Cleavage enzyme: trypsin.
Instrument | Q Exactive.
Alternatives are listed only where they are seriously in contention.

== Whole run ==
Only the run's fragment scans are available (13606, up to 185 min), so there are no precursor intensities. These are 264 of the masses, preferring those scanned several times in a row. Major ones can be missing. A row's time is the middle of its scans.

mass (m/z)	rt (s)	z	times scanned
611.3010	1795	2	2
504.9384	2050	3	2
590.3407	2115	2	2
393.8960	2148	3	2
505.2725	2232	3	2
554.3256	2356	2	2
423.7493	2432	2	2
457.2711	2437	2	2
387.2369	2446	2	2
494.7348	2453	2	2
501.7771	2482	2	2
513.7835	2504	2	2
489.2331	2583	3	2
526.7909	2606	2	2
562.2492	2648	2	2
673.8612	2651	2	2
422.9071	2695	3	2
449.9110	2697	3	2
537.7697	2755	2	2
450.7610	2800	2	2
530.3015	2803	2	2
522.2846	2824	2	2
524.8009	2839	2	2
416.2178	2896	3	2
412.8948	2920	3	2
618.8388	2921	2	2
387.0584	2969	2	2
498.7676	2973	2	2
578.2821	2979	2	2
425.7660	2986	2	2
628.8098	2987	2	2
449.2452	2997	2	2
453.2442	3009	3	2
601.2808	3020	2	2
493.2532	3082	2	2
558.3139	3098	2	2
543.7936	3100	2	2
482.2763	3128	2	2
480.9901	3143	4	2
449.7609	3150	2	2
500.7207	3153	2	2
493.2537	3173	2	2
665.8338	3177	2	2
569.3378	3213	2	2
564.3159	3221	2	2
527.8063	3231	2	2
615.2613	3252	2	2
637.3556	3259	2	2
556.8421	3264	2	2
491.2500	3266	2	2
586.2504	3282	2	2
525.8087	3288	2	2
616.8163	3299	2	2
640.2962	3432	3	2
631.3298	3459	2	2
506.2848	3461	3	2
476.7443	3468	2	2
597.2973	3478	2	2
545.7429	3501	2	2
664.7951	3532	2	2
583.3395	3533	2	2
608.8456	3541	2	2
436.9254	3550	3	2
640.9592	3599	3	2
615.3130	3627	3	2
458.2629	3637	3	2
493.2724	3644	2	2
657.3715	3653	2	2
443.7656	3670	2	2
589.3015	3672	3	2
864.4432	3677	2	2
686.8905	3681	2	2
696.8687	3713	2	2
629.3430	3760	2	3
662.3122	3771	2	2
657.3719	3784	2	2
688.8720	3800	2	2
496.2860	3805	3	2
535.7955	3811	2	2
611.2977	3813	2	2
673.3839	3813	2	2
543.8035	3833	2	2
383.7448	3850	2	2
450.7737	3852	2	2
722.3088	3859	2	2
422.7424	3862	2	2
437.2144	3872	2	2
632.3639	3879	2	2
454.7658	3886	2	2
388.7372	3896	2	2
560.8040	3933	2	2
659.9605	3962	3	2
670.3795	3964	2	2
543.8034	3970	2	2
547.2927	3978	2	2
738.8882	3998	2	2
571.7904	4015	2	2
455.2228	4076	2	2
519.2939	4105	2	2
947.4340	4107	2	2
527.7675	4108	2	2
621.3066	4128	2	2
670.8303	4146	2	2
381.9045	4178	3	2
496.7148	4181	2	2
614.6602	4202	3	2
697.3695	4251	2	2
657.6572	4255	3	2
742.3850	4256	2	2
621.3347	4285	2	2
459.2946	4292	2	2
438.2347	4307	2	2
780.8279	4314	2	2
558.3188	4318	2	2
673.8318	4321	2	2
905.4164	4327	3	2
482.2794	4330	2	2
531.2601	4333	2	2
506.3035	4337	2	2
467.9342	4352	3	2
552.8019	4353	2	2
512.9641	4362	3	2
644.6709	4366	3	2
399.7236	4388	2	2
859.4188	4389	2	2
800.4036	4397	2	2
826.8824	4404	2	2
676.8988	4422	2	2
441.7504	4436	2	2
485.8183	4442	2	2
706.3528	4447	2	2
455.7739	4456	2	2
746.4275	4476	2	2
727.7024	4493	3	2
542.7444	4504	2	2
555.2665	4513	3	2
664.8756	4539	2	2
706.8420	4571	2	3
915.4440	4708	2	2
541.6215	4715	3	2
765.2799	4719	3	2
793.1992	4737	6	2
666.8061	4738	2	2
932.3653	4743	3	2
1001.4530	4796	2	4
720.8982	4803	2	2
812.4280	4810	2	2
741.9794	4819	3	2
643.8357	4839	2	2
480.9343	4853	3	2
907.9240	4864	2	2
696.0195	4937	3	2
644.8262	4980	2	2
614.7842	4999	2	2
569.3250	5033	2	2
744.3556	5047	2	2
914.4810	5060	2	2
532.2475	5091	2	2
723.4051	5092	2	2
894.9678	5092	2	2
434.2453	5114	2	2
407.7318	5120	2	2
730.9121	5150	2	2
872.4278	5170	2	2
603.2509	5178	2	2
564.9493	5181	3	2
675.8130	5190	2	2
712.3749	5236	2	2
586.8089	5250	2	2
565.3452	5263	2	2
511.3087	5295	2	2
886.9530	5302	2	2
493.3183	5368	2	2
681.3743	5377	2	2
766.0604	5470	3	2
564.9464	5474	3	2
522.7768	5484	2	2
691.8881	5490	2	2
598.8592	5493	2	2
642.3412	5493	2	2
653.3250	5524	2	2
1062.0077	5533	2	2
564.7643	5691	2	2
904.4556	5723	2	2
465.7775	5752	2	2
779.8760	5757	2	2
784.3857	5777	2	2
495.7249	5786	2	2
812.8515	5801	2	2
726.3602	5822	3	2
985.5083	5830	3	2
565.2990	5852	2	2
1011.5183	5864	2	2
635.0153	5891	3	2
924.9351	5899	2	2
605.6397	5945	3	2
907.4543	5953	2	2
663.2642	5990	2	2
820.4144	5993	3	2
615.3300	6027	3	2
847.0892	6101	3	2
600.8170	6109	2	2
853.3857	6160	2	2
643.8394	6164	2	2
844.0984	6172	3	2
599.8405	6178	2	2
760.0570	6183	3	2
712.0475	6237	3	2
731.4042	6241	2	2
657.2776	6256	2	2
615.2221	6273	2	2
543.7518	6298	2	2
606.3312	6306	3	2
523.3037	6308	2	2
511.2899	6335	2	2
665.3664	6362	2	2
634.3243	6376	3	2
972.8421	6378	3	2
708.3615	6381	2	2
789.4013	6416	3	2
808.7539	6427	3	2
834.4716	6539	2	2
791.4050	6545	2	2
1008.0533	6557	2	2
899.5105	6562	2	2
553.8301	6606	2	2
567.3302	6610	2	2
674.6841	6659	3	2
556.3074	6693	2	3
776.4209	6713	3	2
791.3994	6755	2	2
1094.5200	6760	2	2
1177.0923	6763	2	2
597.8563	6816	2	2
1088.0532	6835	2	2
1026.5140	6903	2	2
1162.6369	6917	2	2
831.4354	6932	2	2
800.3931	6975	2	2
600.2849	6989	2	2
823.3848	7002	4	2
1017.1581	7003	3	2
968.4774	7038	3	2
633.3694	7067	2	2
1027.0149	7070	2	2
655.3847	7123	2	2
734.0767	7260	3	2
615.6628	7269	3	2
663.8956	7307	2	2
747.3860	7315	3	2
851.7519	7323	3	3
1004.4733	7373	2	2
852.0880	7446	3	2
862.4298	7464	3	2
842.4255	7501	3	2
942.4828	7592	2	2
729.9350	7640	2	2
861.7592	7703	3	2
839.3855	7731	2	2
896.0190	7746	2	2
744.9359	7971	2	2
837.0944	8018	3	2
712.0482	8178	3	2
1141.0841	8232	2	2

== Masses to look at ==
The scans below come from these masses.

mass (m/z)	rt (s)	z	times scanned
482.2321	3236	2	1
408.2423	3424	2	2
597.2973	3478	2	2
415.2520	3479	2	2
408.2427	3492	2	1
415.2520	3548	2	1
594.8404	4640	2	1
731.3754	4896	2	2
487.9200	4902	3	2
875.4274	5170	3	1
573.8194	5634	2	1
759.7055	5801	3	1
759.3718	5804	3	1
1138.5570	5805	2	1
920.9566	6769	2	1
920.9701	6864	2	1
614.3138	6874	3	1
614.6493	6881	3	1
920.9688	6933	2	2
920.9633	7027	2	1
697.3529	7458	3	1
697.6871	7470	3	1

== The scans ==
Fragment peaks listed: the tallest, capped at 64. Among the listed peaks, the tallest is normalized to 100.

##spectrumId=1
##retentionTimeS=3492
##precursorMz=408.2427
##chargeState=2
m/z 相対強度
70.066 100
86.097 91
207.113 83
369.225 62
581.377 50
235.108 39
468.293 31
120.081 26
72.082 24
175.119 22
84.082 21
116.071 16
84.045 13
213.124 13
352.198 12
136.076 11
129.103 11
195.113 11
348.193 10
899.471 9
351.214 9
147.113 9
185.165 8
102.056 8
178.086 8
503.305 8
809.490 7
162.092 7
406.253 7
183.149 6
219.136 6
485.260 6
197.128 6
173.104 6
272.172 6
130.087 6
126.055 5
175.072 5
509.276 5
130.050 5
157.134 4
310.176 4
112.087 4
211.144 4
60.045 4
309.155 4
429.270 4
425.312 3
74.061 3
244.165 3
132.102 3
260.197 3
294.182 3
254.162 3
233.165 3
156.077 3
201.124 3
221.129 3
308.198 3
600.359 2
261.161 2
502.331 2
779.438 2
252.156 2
Peak identities: 175.119 = y1 +R; 272.172 = y2 +P; 369.225 = y3 +P; 468.293 = y4 +V; 581.377 = y5 +L; 235.108 = b2 +SF; 348.193 = b3 +L; 254.162 = y2-H2O; 351.214 = y3-H2O; 352.198 = y3-NH3; 60.045 = a1; 207.113 = a2; 195.113 = int. PP; 197.128 = int. VP; 233.165 = int. FL-CO; 261.161 = int. FL; 294.182 = int. VPP; 70.066 = immonium P; 72.082 = immonium V; 86.097 = immonium L/I; 112.087 = immonium R-NH3; 120.081 = immonium F
Rank 1: SFLVPPR, probability 0.98

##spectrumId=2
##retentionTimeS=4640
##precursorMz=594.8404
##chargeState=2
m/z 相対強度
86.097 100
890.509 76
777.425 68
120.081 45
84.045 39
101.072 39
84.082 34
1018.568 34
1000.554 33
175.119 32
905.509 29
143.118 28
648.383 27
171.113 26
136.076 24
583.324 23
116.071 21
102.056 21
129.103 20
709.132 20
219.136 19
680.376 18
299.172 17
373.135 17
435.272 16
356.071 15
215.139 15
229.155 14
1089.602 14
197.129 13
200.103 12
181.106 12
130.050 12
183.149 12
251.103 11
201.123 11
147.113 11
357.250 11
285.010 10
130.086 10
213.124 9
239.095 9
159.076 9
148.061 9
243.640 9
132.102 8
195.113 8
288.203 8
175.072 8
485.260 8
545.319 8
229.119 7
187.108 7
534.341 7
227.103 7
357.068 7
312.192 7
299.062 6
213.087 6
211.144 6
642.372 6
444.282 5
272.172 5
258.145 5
Peak identities: 175.119 = y1 +R; 288.203 = y2 +I; 435.272 = y3 +F; 534.341 = y4 +V; 648.383 = y5 +N; 777.425 = y6 +E; 890.509 = y7 +L; 1018.568 = y8 +Q; 1089.602 = y9 +A; 171.113 = b2 +VA; 299.172 = b3 +Q; 1000.554 = y8-H2O; 143.118 = a2; 200.103 = int. AQ; 84.045 = immonium E-H2O; 86.097 = immonium L/I; 101.072 = immonium Q; 102.056 = immonium E; 120.081 = immonium F
Rank 1: VAQLENVFIR, probability 0.99

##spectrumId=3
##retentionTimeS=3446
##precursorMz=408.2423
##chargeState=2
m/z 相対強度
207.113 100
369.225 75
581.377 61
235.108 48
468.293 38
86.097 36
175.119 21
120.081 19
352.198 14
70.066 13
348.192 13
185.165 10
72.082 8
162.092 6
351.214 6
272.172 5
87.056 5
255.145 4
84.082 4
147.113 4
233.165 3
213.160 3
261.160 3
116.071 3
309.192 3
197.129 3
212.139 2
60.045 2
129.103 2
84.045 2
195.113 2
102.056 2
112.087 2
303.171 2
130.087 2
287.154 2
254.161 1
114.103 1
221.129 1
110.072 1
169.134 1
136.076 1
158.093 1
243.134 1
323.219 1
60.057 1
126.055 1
Same precursor as scan 1. The peaks in common include scan 1's b2, b3, y1, y2, y3, y4 and y5.
Peak identities: 175.119 = y1 +R; 272.172 = y2 +P; 369.225 = y3 +P; 468.293 = y4 +V; 581.377 = y5 +L; 235.108 = b2 +SF; 348.192 = b3 +L; 158.093 = y1-NH3; 254.161 = y2-H2O; 255.145 = y2-NH3; 351.214 = y3-H2O; 352.198 = y3-NH3; 60.045 = a1; 207.113 = a2; 169.134 = int. VP-CO; 185.165 = int. LV-CO; 195.113 = int. PP; 197.129 = int. VP; 213.160 = int. LV; 233.165 = int. FL-CO; 261.160 = int. FL; 70.066 = immonium P; 72.082 = immonium V; 86.097 = immonium L/I; 112.087 = immonium R-NH3; 120.081 = immonium F
Rank 1: SFLVPPR, probability 0.98

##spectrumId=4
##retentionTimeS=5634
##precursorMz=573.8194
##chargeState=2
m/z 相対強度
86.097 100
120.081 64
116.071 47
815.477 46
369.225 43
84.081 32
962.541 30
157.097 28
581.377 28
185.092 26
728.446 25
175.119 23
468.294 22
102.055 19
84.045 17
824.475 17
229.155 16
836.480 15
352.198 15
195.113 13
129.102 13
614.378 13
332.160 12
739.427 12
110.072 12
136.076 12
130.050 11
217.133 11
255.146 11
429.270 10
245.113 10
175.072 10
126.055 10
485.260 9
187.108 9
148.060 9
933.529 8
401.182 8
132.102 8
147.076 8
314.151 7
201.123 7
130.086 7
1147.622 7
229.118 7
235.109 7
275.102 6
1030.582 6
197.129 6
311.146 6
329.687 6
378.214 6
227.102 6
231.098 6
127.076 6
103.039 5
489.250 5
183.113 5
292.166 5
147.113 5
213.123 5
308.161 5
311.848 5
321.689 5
Against scan 1, this peptide measures about 331.15 Da heavier. Recurring here: scan 1's y1, y3, y4 and y5.
Peak identities: 175.119 = y1 +R; 369.225 = y3 +PP; 468.294 = y4 +V; 581.377 = y5 +L; 728.446 = y6 +F; 815.477 = y7 +S; 962.541 = y8 +F; 185.092 = b2 +SP; 332.160 = b3 +F; 255.146 = y2-NH3; 352.198 = y3-NH3; 314.151 = b3-H2O; 401.182 = b4-H2O; 157.097 = a2; 195.113 = int. PP; 197.129 = int. VP; 235.109 = int. FS; 86.097 = immonium L/I; 120.081 = immonium F
Rank 1: SPFSFLVPPR, probability 0.99

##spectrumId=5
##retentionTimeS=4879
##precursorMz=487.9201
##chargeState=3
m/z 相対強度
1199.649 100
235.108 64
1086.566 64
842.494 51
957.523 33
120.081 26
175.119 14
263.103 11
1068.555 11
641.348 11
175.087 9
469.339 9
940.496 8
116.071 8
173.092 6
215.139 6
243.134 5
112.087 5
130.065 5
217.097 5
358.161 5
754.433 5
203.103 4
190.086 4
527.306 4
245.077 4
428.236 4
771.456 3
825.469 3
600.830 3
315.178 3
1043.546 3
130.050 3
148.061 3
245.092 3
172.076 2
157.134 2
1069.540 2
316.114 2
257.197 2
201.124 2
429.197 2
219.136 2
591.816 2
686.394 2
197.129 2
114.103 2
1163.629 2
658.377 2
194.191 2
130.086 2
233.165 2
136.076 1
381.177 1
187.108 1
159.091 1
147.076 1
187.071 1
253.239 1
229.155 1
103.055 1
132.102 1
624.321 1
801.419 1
Peak identities: 175.119 = y1 +R; 658.377 = y5; 771.456 = y6 +L; 842.494 = y7 +A; 957.523 = y8 +D; 1086.566 = y9 +E; 1199.649 = y10 +L; 263.103 = b2 +DF; 428.236 = y3-NH3; 527.306 = y4-NH3; 641.348 = y5-NH3; 754.433 = y6-NH3; 825.469 = y7-NH3; 940.496 = y8-NH3; 1068.555 = y9-H2O; 1069.540 = y9-NH3; 591.816 = y10-NH3(2+); 245.092 = b2-H2O; 235.108 = a2; 187.071 = int. DA; 215.139 = int. LE-CO; 243.134 = int. LE; 245.077 = int. ED; 316.114 = int. EDA; 358.161 = int. LED; 429.197 = int. LEDA; 112.087 = immonium R-NH3; 120.081 = immonium F
Rank 1: DFLEDALNVNRR, probability 0.99

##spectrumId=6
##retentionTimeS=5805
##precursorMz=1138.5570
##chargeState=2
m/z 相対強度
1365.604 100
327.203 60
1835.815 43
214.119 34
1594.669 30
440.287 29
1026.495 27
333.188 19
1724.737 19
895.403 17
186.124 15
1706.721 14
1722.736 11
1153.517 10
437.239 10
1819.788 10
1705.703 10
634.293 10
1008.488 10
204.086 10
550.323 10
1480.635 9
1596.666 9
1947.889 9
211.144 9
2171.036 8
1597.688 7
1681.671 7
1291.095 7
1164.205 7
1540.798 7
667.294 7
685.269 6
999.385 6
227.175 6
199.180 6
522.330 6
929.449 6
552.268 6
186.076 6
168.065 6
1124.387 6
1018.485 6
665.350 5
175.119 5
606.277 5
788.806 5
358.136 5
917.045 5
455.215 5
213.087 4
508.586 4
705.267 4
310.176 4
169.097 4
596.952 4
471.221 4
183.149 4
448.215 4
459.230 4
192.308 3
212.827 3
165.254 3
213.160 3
Peak identities: 175.119 = y1 +R; 333.188 = y3 +SA; 448.215 = y4 +D; 634.293 = y5 +W; 1153.517 = y9; 1365.604 = y11 +PD; 1480.635 = y12 +D; 1594.669 = y13 +N; 1722.736 = y14 +Q; 1835.815 = y15 +I; 214.119 = b2 +NV; 327.203 = b3 +I; 440.287 = b4 +I; 1705.703 = y14-NH3; 310.176 = b3-NH3; 186.124 = a2; 199.180 = int. II-CO; 213.087 = int. DP; 213.160 = int. VI; 227.175 = int. II; 358.136 = int. QND; 471.221 = int. IQND
Rank 1: NVIIIQNDPDYQEVWDSAR with an M+1 precursor, probability 0.99

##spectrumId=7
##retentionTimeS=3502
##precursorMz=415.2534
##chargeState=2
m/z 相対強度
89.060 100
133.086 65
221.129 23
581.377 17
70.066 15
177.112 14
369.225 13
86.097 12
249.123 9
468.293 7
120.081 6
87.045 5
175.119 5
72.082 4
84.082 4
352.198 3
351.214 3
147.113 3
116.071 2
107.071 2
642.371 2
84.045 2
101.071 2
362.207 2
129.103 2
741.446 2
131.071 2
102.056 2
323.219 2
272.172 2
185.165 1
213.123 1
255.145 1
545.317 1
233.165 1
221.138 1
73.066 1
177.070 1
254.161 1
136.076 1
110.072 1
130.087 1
Peak identities: 175.119 = y1 +R; 272.172 = y2 +P; 369.225 = y3 +P; 468.293 = y4 +V; 581.377 = y5 +L; 249.123 = b2 +TF; 362.207 = b3 +L; 254.161 = y2-H2O; 255.145 = y2-NH3; 351.214 = y3-H2O; 352.198 = y3-NH3; 221.129 = a2; 70.066 = immonium P; 72.082 = immonium V; 86.097 = immonium L/I; 120.081 = immonium F
Rank 1: TFLVPPR, probability 0.90

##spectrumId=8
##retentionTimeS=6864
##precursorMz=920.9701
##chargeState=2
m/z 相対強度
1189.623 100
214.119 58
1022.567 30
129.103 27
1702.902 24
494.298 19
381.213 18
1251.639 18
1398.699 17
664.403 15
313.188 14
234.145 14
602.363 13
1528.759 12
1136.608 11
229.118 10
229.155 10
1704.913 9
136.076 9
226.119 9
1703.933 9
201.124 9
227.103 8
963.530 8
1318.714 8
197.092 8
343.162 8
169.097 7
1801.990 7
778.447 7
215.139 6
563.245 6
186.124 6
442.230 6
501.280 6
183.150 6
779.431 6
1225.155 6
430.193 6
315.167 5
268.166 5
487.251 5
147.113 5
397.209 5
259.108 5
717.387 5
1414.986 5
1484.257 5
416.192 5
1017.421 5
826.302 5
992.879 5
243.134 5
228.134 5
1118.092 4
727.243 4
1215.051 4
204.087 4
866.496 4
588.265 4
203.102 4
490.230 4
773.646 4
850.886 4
Peak identities: 147.113 = y1 +K; 234.145 = y2 +S; 381.213 = y3 +F; 494.298 = y4 +I; 664.403 = y6 +GI; 778.447 = y7 +N; 1022.567 = y9 +PF; 1136.608 = y10 +N; 1251.639 = y11 +D; 1398.699 = y12 +F; 214.119 = b2 +VN; 313.188 = b3 +V; 442.230 = b4 +E; 129.103 = y1-H2O; 197.092 = b2-NH3; 186.124 = a2; 343.162 = int. NVE; 416.192 = int. PFNG; 490.230 = int. NVEF
Rank 1: VNVEFDNPFNGIIFSK with an M+1 precursor, probability 0.99

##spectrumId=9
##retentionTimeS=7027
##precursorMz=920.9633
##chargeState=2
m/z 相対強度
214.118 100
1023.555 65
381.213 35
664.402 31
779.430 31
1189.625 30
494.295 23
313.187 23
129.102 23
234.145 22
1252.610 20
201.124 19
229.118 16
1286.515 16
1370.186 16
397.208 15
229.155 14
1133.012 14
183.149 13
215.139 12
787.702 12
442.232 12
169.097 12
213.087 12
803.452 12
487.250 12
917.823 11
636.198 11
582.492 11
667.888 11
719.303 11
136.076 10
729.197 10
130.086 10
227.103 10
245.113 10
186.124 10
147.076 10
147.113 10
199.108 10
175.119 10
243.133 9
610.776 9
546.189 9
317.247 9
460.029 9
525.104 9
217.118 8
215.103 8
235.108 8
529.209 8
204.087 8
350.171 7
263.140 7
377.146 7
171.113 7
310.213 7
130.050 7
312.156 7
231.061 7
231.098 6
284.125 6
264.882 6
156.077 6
Peak identities: 147.113 = y1 +K; 234.145 = y2 +S; 381.213 = y3 +F; 494.295 = y4 +I; 664.402 = y6 +GI; 779.430 = y7 +N(deam); 1023.555 = y9 +PF; 1252.610 = y11 +DN; 214.118 = b2 +VN; 313.187 = b3 +V; 442.232 = b4 +E; 129.102 = y1-H2O; 130.086 = y1-NH3; 217.118 = y2-NH3; 186.124 = a2; 171.113 = int. GI; 201.124 = int. VE-CO; 229.118 = int. VE; 235.108 = int. FS; 377.146 = int. FDN
Rank 1: VNVEFDNPFN(deam)GIIFSK, probability 0.99

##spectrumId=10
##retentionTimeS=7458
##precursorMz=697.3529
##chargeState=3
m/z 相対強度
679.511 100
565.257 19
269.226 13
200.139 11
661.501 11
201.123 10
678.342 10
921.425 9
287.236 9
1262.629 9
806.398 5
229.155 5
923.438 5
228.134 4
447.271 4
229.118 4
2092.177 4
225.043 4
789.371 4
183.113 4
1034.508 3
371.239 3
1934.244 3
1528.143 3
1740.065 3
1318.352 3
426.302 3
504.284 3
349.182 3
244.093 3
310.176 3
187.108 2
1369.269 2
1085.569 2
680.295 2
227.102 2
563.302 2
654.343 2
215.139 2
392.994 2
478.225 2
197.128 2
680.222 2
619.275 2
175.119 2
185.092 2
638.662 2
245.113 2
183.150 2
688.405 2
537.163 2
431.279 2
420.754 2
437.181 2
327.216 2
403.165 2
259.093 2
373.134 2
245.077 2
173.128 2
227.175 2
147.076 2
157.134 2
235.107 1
Peak identities: 175.119 = y1 +R; 349.182 = y3 +SS; 478.225 = y4 +E; 565.257 = y5 +S; 678.342 = y6 +L; 806.398 = y7 +Q; 921.425 = y8 +D; 1034.508 = y9 +L; 1262.629 = y11 +DL; 228.134 = b2 +NL; 789.371 = y7-NH3; 200.139 = a2; 373.134 = int. QDE
Rank 1: NLQDEVKDLLDQLSESSR with an M+1 precursor, probability 0.98

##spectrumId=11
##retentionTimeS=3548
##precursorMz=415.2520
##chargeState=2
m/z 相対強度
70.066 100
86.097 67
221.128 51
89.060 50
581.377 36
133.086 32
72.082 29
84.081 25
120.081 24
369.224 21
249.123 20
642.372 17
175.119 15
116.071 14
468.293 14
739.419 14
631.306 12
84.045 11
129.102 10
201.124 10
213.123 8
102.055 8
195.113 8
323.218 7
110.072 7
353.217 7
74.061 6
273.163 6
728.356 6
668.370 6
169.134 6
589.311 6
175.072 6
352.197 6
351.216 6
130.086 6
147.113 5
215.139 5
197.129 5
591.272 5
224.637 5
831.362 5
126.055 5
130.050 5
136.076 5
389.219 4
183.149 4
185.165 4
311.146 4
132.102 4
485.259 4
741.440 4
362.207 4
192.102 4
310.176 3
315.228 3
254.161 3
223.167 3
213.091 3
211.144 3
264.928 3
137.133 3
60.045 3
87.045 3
Same precursor as scan 7. Shared peaks include scan 7's b2, b3, y1, y3, y4 and y5.
Peak identities: 175.119 = y1 +R; 369.224 = y3 +PP; 468.293 = y4 +V; 581.377 = y5 +L; 249.123 = b2 +TF; 362.207 = b3 +L; 254.161 = y2-H2O; 351.216 = y3-H2O; 352.197 = y3-NH3; 74.061 = a1; 221.128 = a2; 169.134 = int. VP-CO; 195.113 = int. PP; 197.129 = int. VP; 70.066 = immonium P; 72.082 = immonium V; 86.097 = immonium L/I; 120.081 = immonium F
Rank 1: TFLVPPR, probability 0.90

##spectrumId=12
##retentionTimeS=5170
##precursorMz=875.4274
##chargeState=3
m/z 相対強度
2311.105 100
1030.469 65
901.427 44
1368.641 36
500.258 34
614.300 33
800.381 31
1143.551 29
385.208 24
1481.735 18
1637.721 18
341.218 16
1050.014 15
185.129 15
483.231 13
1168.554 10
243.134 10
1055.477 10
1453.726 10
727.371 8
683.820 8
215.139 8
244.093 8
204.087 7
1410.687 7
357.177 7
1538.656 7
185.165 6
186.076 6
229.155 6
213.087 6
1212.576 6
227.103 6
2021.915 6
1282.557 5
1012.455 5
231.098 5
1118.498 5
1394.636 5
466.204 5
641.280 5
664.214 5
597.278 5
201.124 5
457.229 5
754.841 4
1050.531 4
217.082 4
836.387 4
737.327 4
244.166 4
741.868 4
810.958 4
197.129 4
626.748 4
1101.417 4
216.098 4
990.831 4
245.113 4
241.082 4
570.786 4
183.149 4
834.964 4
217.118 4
Peak identities: 500.258 = y4; 614.300 = y5 +N; 800.381 = y6 +W; 901.427 = y7 +T; 1030.469 = y8 +E; 1143.551 = y9 +I; 1050.014 = y18(2+); 2311.105 = y20 +PD; 185.129 = b2 +AL; 1368.641 = b13; 1481.735 = b14 +L; 1168.554 = b21(2+); 483.231 = y4-NH3; 597.278 = y5-NH3; 1012.455 = y8-H2O; 1453.726 = a14; 213.087 = int. PD; 215.139 = int. LE-CO; 217.082 = int. ES; 227.103 = int. EP; 231.098 = int. ET; 243.134 = int. LE; 244.093 = int. EGG; 341.218 = int. GGLI; 357.177 = int. EGGL
Rank 1: ALEPDNRIESEGGLIETWNPNNR, probability 0.99

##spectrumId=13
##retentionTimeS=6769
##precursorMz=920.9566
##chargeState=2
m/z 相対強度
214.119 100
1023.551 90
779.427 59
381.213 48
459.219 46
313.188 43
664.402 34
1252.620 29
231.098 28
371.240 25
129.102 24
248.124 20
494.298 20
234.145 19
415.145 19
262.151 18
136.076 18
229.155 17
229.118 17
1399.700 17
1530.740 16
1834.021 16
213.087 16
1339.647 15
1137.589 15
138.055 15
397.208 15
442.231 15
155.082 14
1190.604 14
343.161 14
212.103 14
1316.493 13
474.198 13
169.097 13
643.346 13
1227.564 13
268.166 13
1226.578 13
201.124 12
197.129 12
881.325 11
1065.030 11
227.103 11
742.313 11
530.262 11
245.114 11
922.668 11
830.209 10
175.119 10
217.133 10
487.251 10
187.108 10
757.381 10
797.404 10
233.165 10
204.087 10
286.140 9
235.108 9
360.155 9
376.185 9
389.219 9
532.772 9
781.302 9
The same precursor as scan 9, but 4 min earlier. The peaks in common include scan 9's b4, y2, y3, y4, y6, y7, y9 and y11.
Peak identities: 234.145 = y2 +SK; 381.213 = y3 +F; 494.298 = y4 +I; 664.402 = y6 +GI; 779.427 = y7 +N(deam); 1023.551 = y9 +PF; 1137.589 = y10 +N; 1252.620 = y11 +D; 1399.700 = y12 +F; 214.119 = b2 +VN; 313.188 = b3 +V; 442.231 = b4 +E; 129.102 = y1-H2O; 201.124 = int. VE-CO; 212.103 = int. NP; 229.118 = int. VE; 235.108 = int. FS; 286.140 = int. N(deam)GI; 343.161 = int. NVE; 360.155 = int. PFN(deam); 376.185 = int. VEF; 474.198 = int. FDNP; 530.262 = int. PFN(deam)GI; 643.346 = int. PFN(deam)GII
Rank 1: VNVEFDNPFN(deam)GIIFSK, probability 0.99

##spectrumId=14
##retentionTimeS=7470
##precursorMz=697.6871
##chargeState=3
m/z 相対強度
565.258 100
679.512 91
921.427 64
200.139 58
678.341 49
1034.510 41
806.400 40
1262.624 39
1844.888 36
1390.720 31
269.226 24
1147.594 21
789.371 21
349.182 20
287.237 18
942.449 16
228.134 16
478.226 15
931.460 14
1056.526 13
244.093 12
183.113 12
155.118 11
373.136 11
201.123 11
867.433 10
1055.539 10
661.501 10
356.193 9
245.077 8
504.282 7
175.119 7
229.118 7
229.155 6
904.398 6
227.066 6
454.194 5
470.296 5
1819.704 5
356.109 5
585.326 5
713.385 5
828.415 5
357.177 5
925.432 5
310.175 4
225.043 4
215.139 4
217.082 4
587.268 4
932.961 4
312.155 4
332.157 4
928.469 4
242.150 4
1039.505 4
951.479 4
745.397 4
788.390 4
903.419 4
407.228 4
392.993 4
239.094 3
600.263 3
Peak identities: 175.119 = y1 +R; 349.182 = y3 +SS; 478.226 = y4 +E; 565.258 = y5 +S; 678.341 = y6 +L; 806.400 = y7 +Q; 921.427 = y8 +D; 1034.510 = y9 +L; 1147.594 = y10 +L; 1262.624 = y11 +D; 1390.720 = y12 +K; 745.397 = y13(2+) +V; 867.433 = y15(2+) +DE; 931.460 = y16(2+) +Q; 228.134 = b2 +NL; 356.193 = b3 +Q; 600.263 = b5 +DE; 942.449 = b8 +VKD; 1055.539 = b9 +L; 332.157 = y3-NH3; 788.390 = y7-H2O; 789.371 = y7-NH3; 903.419 = y8-H2O; 904.398 = y8-NH3; 1844.888 = y16-NH3; 454.194 = b4-NH3; 925.432 = b8-NH3; 200.139 = a2; 183.113 = int. LS-H2O; 201.123 = int. LS; 217.082 = int. SE; 227.066 = int. DE-H2O; 229.118 = int. EV; 242.150 = int. LQ; 244.093 = int. QD; 245.077 = int. DE; 357.177 = int. LQD; 373.136 = int. QDE; 470.296 = int. KDLL
Rank 1: NLQDEVKDLLDQLSESSR with an M+2 precursor, probability 0.99

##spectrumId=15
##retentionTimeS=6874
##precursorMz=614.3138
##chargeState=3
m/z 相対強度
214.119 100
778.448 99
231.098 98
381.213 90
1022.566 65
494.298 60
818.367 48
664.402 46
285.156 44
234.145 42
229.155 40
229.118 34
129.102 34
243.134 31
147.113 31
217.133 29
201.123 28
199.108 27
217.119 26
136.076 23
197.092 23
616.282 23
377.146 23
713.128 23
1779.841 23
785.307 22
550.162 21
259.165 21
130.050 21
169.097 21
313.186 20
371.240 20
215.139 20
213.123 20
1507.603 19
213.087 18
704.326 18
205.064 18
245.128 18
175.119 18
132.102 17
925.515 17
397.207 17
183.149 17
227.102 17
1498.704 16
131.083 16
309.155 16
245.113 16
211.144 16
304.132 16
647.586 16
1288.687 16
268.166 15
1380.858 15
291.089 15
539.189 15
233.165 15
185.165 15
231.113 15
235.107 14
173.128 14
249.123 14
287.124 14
Peak identities: 147.113 = y1 +K; 234.145 = y2 +S; 381.213 = y3 +F; 494.298 = y4 +I; 664.402 = y6 +GI; 778.448 = y7 +N; 925.515 = y8 +F; 1022.566 = y9 +P; 214.119 = b2 +VN; 313.186 = b3 +V; 704.326 = b6 +EFD; 818.367 = b7 +N; 129.102 = y1-H2O; 217.119 = y2-NH3; 197.092 = b2-NH3; 285.156 = int. NGI; 377.146 = int. FDN
Rank 1: VNVEFDNPFNGIIFSK with an M+1 precursor, probability 0.99

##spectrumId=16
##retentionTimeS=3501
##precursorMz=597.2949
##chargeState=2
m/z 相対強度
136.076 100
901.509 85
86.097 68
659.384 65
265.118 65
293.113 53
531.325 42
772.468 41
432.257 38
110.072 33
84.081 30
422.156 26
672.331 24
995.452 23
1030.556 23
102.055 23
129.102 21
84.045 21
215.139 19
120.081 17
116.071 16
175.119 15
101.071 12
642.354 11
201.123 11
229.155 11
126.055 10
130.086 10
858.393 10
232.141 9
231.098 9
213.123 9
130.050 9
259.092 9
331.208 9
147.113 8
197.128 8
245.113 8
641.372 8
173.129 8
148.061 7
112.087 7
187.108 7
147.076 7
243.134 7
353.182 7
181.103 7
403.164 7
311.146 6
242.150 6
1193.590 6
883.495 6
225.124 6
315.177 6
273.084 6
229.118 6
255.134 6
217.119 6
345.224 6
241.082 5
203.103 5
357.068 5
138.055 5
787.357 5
Peak identities: 175.119 = y1 +R; 232.141 = y2 +G; 345.224 = y3 +L; 672.331 = y6 +PDD; 787.357 = y7 +D; 858.393 = y8 +A; 995.452 = y9 +H; 1193.590 = prec; 86.097 = immonium L/I; 110.072 = immonium H; 112.087 = immonium R-NH3
Rank 1: VVHADPDDLGR, probability 0.85

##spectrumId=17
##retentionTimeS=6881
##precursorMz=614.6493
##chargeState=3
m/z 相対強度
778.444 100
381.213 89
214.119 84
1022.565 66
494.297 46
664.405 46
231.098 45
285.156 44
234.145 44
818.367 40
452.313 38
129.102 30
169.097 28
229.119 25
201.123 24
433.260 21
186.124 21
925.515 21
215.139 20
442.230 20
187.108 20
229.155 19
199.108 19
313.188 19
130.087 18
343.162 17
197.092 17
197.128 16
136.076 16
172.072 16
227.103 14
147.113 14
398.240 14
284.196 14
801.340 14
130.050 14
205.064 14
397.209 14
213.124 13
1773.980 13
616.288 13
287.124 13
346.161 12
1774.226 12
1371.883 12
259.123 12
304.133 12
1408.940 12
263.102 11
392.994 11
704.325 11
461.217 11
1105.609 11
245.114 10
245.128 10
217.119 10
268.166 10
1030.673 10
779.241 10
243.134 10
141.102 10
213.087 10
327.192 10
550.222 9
Peak identities: 147.113 = y1 +K; 234.145 = y2 +S; 381.213 = y3 +F; 494.297 = y4 +I; 664.405 = y6 +GI; 778.444 = y7 +N; 925.515 = y8 +F; 1022.565 = y9 +P; 214.119 = b2 +VN; 313.188 = b3 +V; 442.230 = b4 +E; 704.325 = b6 +FD; 818.367 = b7 +N; 129.102 = y1-H2O; 130.087 = y1-NH3; 217.119 = y2-NH3; 197.092 = b2-NH3; 801.340 = b7-NH3; 186.124 = a2; 172.072 = int. NG; 201.123 = int. VE-CO; 229.119 = int. VE; 245.128 = int. PF; 263.102 = int. FD; 284.196 = int. GII; 285.156 = int. NGI; 343.162 = int. NVE; 398.240 = int. NGII
Rank 1: VNVEFDNPFNGIIFSK with an M+2 precursor, probability 0.99

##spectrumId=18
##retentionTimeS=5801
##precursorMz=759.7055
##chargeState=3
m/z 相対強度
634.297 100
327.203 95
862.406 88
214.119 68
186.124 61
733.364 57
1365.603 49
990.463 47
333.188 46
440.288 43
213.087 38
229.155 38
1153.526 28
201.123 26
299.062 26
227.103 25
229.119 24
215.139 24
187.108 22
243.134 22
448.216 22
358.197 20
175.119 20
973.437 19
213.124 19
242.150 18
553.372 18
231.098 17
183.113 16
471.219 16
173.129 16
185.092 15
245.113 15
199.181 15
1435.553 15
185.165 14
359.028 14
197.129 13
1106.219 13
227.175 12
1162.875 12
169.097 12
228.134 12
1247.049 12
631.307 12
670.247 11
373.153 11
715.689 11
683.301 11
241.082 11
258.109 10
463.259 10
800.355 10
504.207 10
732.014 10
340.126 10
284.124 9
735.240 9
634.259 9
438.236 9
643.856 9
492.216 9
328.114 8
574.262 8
Peak identities: 175.119 = y1 +R; 333.188 = y3 +SA; 448.216 = y4 +D; 634.297 = y5 +W; 733.364 = y6 +V; 862.406 = y7 +E; 990.463 = y8 +Q; 1153.526 = y9 +Y; 1365.603 = y11 +PD; 683.301 = y11(2+); 214.119 = b2 +NV; 327.203 = b3 +I; 440.288 = b4 +I; 553.372 = b5 +I; 973.437 = y8-NH3; 186.124 = a2; 185.092 = int. DP-CO; 199.181 = int. II-CO; 201.123 = int. EV-CO; 213.087 = int. DP; 227.175 = int. II; 229.119 = int. EV; 242.150 = int. IQ; 258.109 = int. QE; 328.114 = int. DPD; 471.219 = int. IQND; 504.207 = int. PDYQ
Rank 1: NVIIIQNDPDYQEVWDSAR with an M+2 precursor, probability 0.98

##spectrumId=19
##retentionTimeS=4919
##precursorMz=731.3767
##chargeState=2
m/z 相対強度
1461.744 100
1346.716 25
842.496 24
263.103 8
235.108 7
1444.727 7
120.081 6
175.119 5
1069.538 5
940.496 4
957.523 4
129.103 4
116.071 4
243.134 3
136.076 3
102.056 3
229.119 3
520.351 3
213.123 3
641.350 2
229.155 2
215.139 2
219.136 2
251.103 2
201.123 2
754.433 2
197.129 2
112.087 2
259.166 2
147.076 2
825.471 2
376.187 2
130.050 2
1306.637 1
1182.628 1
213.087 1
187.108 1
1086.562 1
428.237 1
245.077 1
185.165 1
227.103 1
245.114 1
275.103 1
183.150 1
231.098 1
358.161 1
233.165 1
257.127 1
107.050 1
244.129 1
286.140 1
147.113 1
Same neutral mass as scan 5, at another charge. Recurring here: that scan's b2, y1, y7, y8 and y9.
Peak identities: 175.119 = y1 +R; 842.496 = y7; 957.523 = y8 +D; 1086.562 = y9 +E; 1346.716 = y11 +FL; 263.103 = b2 +DF; 376.187 = b3 +L; 428.237 = y3-NH3; 641.350 = y5-NH3; 754.433 = y6-NH3; 825.471 = y7-NH3; 940.496 = y8-NH3; 1069.538 = y9-NH3; 1182.628 = y10-NH3; 235.108 = a2; 1461.744 = prec; 358.161 = int. LED; 102.056 = immonium E; 112.087 = immonium R-NH3; 120.081 = immonium F
Rank 1: DFLEDALNVNRR, probability 0.99

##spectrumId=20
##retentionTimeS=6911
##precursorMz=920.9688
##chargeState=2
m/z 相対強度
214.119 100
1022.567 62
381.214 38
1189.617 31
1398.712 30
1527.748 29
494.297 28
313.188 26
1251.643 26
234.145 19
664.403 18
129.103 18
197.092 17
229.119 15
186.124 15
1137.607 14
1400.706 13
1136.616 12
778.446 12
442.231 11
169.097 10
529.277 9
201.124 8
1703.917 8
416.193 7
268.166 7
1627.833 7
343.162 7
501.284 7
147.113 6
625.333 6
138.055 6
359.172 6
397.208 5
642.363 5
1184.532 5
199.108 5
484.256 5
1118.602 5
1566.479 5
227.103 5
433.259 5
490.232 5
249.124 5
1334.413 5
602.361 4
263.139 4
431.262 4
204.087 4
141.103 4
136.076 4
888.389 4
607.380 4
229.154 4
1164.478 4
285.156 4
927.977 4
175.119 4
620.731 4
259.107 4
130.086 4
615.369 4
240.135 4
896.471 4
Peak identities: 147.113 = y1 +K; 234.145 = y2 +S; 381.214 = y3 +F; 494.297 = y4 +I; 607.380 = y5 +I; 664.403 = y6 +G; 778.446 = y7 +N; 1022.567 = y9 +PF; 1136.616 = y10 +N; 1251.643 = y11 +D; 1398.712 = y12 +F; 1527.748 = y13 +E; 214.119 = b2 +VN; 313.188 = b3 +V; 442.231 = b4 +E; 129.103 = y1-H2O; 130.086 = y1-NH3; 1118.602 = y10-H2O; 197.092 = b2-NH3; 186.124 = a2; 201.124 = int. VE-CO; 229.119 = int. VE; 285.156 = int. NGI; 343.162 = int. NVE; 359.172 = int. NPF; 416.193 = int. PFNG; 490.232 = int. NVEF; 529.277 = int. PFNGI; 642.363 = int. PFNGII
Rank 1: VNVEFDNPFNGIIFSK with an M+1 precursor, probability 0.99

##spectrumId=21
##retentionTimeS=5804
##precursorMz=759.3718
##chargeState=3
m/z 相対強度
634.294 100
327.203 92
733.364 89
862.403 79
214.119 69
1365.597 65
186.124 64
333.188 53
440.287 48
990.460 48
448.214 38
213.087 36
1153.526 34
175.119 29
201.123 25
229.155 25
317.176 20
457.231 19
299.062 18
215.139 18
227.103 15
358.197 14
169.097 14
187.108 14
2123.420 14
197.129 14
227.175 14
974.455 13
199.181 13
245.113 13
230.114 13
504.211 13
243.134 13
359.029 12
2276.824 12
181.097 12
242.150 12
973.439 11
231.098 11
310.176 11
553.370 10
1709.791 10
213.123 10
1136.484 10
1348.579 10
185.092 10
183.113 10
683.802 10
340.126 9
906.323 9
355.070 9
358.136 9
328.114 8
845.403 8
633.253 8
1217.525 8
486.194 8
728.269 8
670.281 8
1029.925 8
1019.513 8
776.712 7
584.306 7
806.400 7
Peak identities: 175.119 = y1 +R; 333.188 = y3 +SA; 448.214 = y4 +D; 634.294 = y5 +W; 733.364 = y6 +V; 862.403 = y7 +E; 990.460 = y8 +Q; 1153.526 = y9 +Y; 1365.597 = y11 +PD; 214.119 = b2 +NV; 327.203 = b3 +I; 440.287 = b4 +I; 553.370 = b5 +I; 973.439 = y8-NH3; 1348.579 = y11-NH3; 310.176 = b3-NH3; 186.124 = a2; 185.092 = int. DP-CO; 199.181 = int. II-CO; 213.087 = int. DP; 227.175 = int. II; 242.150 = int. IQ; 328.114 = int. DPD; 358.136 = int. QND; 504.211 = int. PDYQ; 633.253 = int. PDYQE
Rank 1: NVIIIQNDPDYQEVWDSAR with an M+1 precursor, probability 0.98

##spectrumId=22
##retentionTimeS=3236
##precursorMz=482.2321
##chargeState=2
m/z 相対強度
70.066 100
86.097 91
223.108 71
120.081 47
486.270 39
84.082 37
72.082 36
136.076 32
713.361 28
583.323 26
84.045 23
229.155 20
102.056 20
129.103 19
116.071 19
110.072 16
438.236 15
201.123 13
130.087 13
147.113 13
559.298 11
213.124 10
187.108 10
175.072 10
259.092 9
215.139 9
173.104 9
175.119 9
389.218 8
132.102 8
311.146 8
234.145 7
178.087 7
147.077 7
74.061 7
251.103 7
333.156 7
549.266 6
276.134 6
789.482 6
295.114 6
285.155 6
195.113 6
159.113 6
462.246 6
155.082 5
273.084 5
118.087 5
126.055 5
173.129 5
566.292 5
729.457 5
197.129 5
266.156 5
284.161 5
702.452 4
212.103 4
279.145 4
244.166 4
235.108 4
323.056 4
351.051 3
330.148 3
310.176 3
Peak identities: 147.113 = y1 +K; 234.145 = y2 +S; 438.236 = y4 +GF; 566.292 = y5 +Q; 713.361 = y6 +F; 251.103 = b2 +SY; 129.103 = y1-H2O; 130.087 = y1-NH3; 549.266 = y5-NH3; 223.108 = a2; 333.156 = int. FQG; 84.045 = immonium Q-NH3; 84.082 = immonium K-NH3; 120.081 = immonium F; 136.076 = immonium Y
Rank 1: SYFQGFSK, probability 0.80

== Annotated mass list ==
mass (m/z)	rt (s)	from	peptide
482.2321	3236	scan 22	SYFQGFSK (uncertain)
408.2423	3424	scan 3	SFLVPPR
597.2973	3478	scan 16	VVHADPDDLGR
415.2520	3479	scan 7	TFLVPPR
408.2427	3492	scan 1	SFLVPPR
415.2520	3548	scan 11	TFLVPPR
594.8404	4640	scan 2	VAQLENVFIR
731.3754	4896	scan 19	DFLEDALNVNRR
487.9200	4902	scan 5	DFLEDALNVNRR
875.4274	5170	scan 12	ALEPDNRIESEGGLIETWNPNNR
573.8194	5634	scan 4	SPFSFLVPPR
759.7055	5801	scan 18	NVIIIQNDPDYQEVWDSAR with an M+2 precursor
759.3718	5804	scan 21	NVIIIQNDPDYQEVWDSAR with an M+1 precursor
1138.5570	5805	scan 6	NVIIIQNDPDYQEVWDSAR with an M+1 precursor
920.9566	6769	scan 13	VNVEFDNPFN(deam)GIIFSK
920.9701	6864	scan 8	VNVEFDNPFNGIIFSK with an M+1 precursor
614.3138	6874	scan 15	VNVEFDNPFNGIIFSK with an M+1 precursor
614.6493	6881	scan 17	VNVEFDNPFNGIIFSK with an M+2 precursor
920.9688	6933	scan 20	VNVEFDNPFNGIIFSK with an M+1 precursor
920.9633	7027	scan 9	VNVEFDNPFN(deam)GIIFSK
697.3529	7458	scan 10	NLQDEVKDLLDQLSESSR with an M+1 precursor
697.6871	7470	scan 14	NLQDEVKDLLDQLSESSR with an M+2 precursor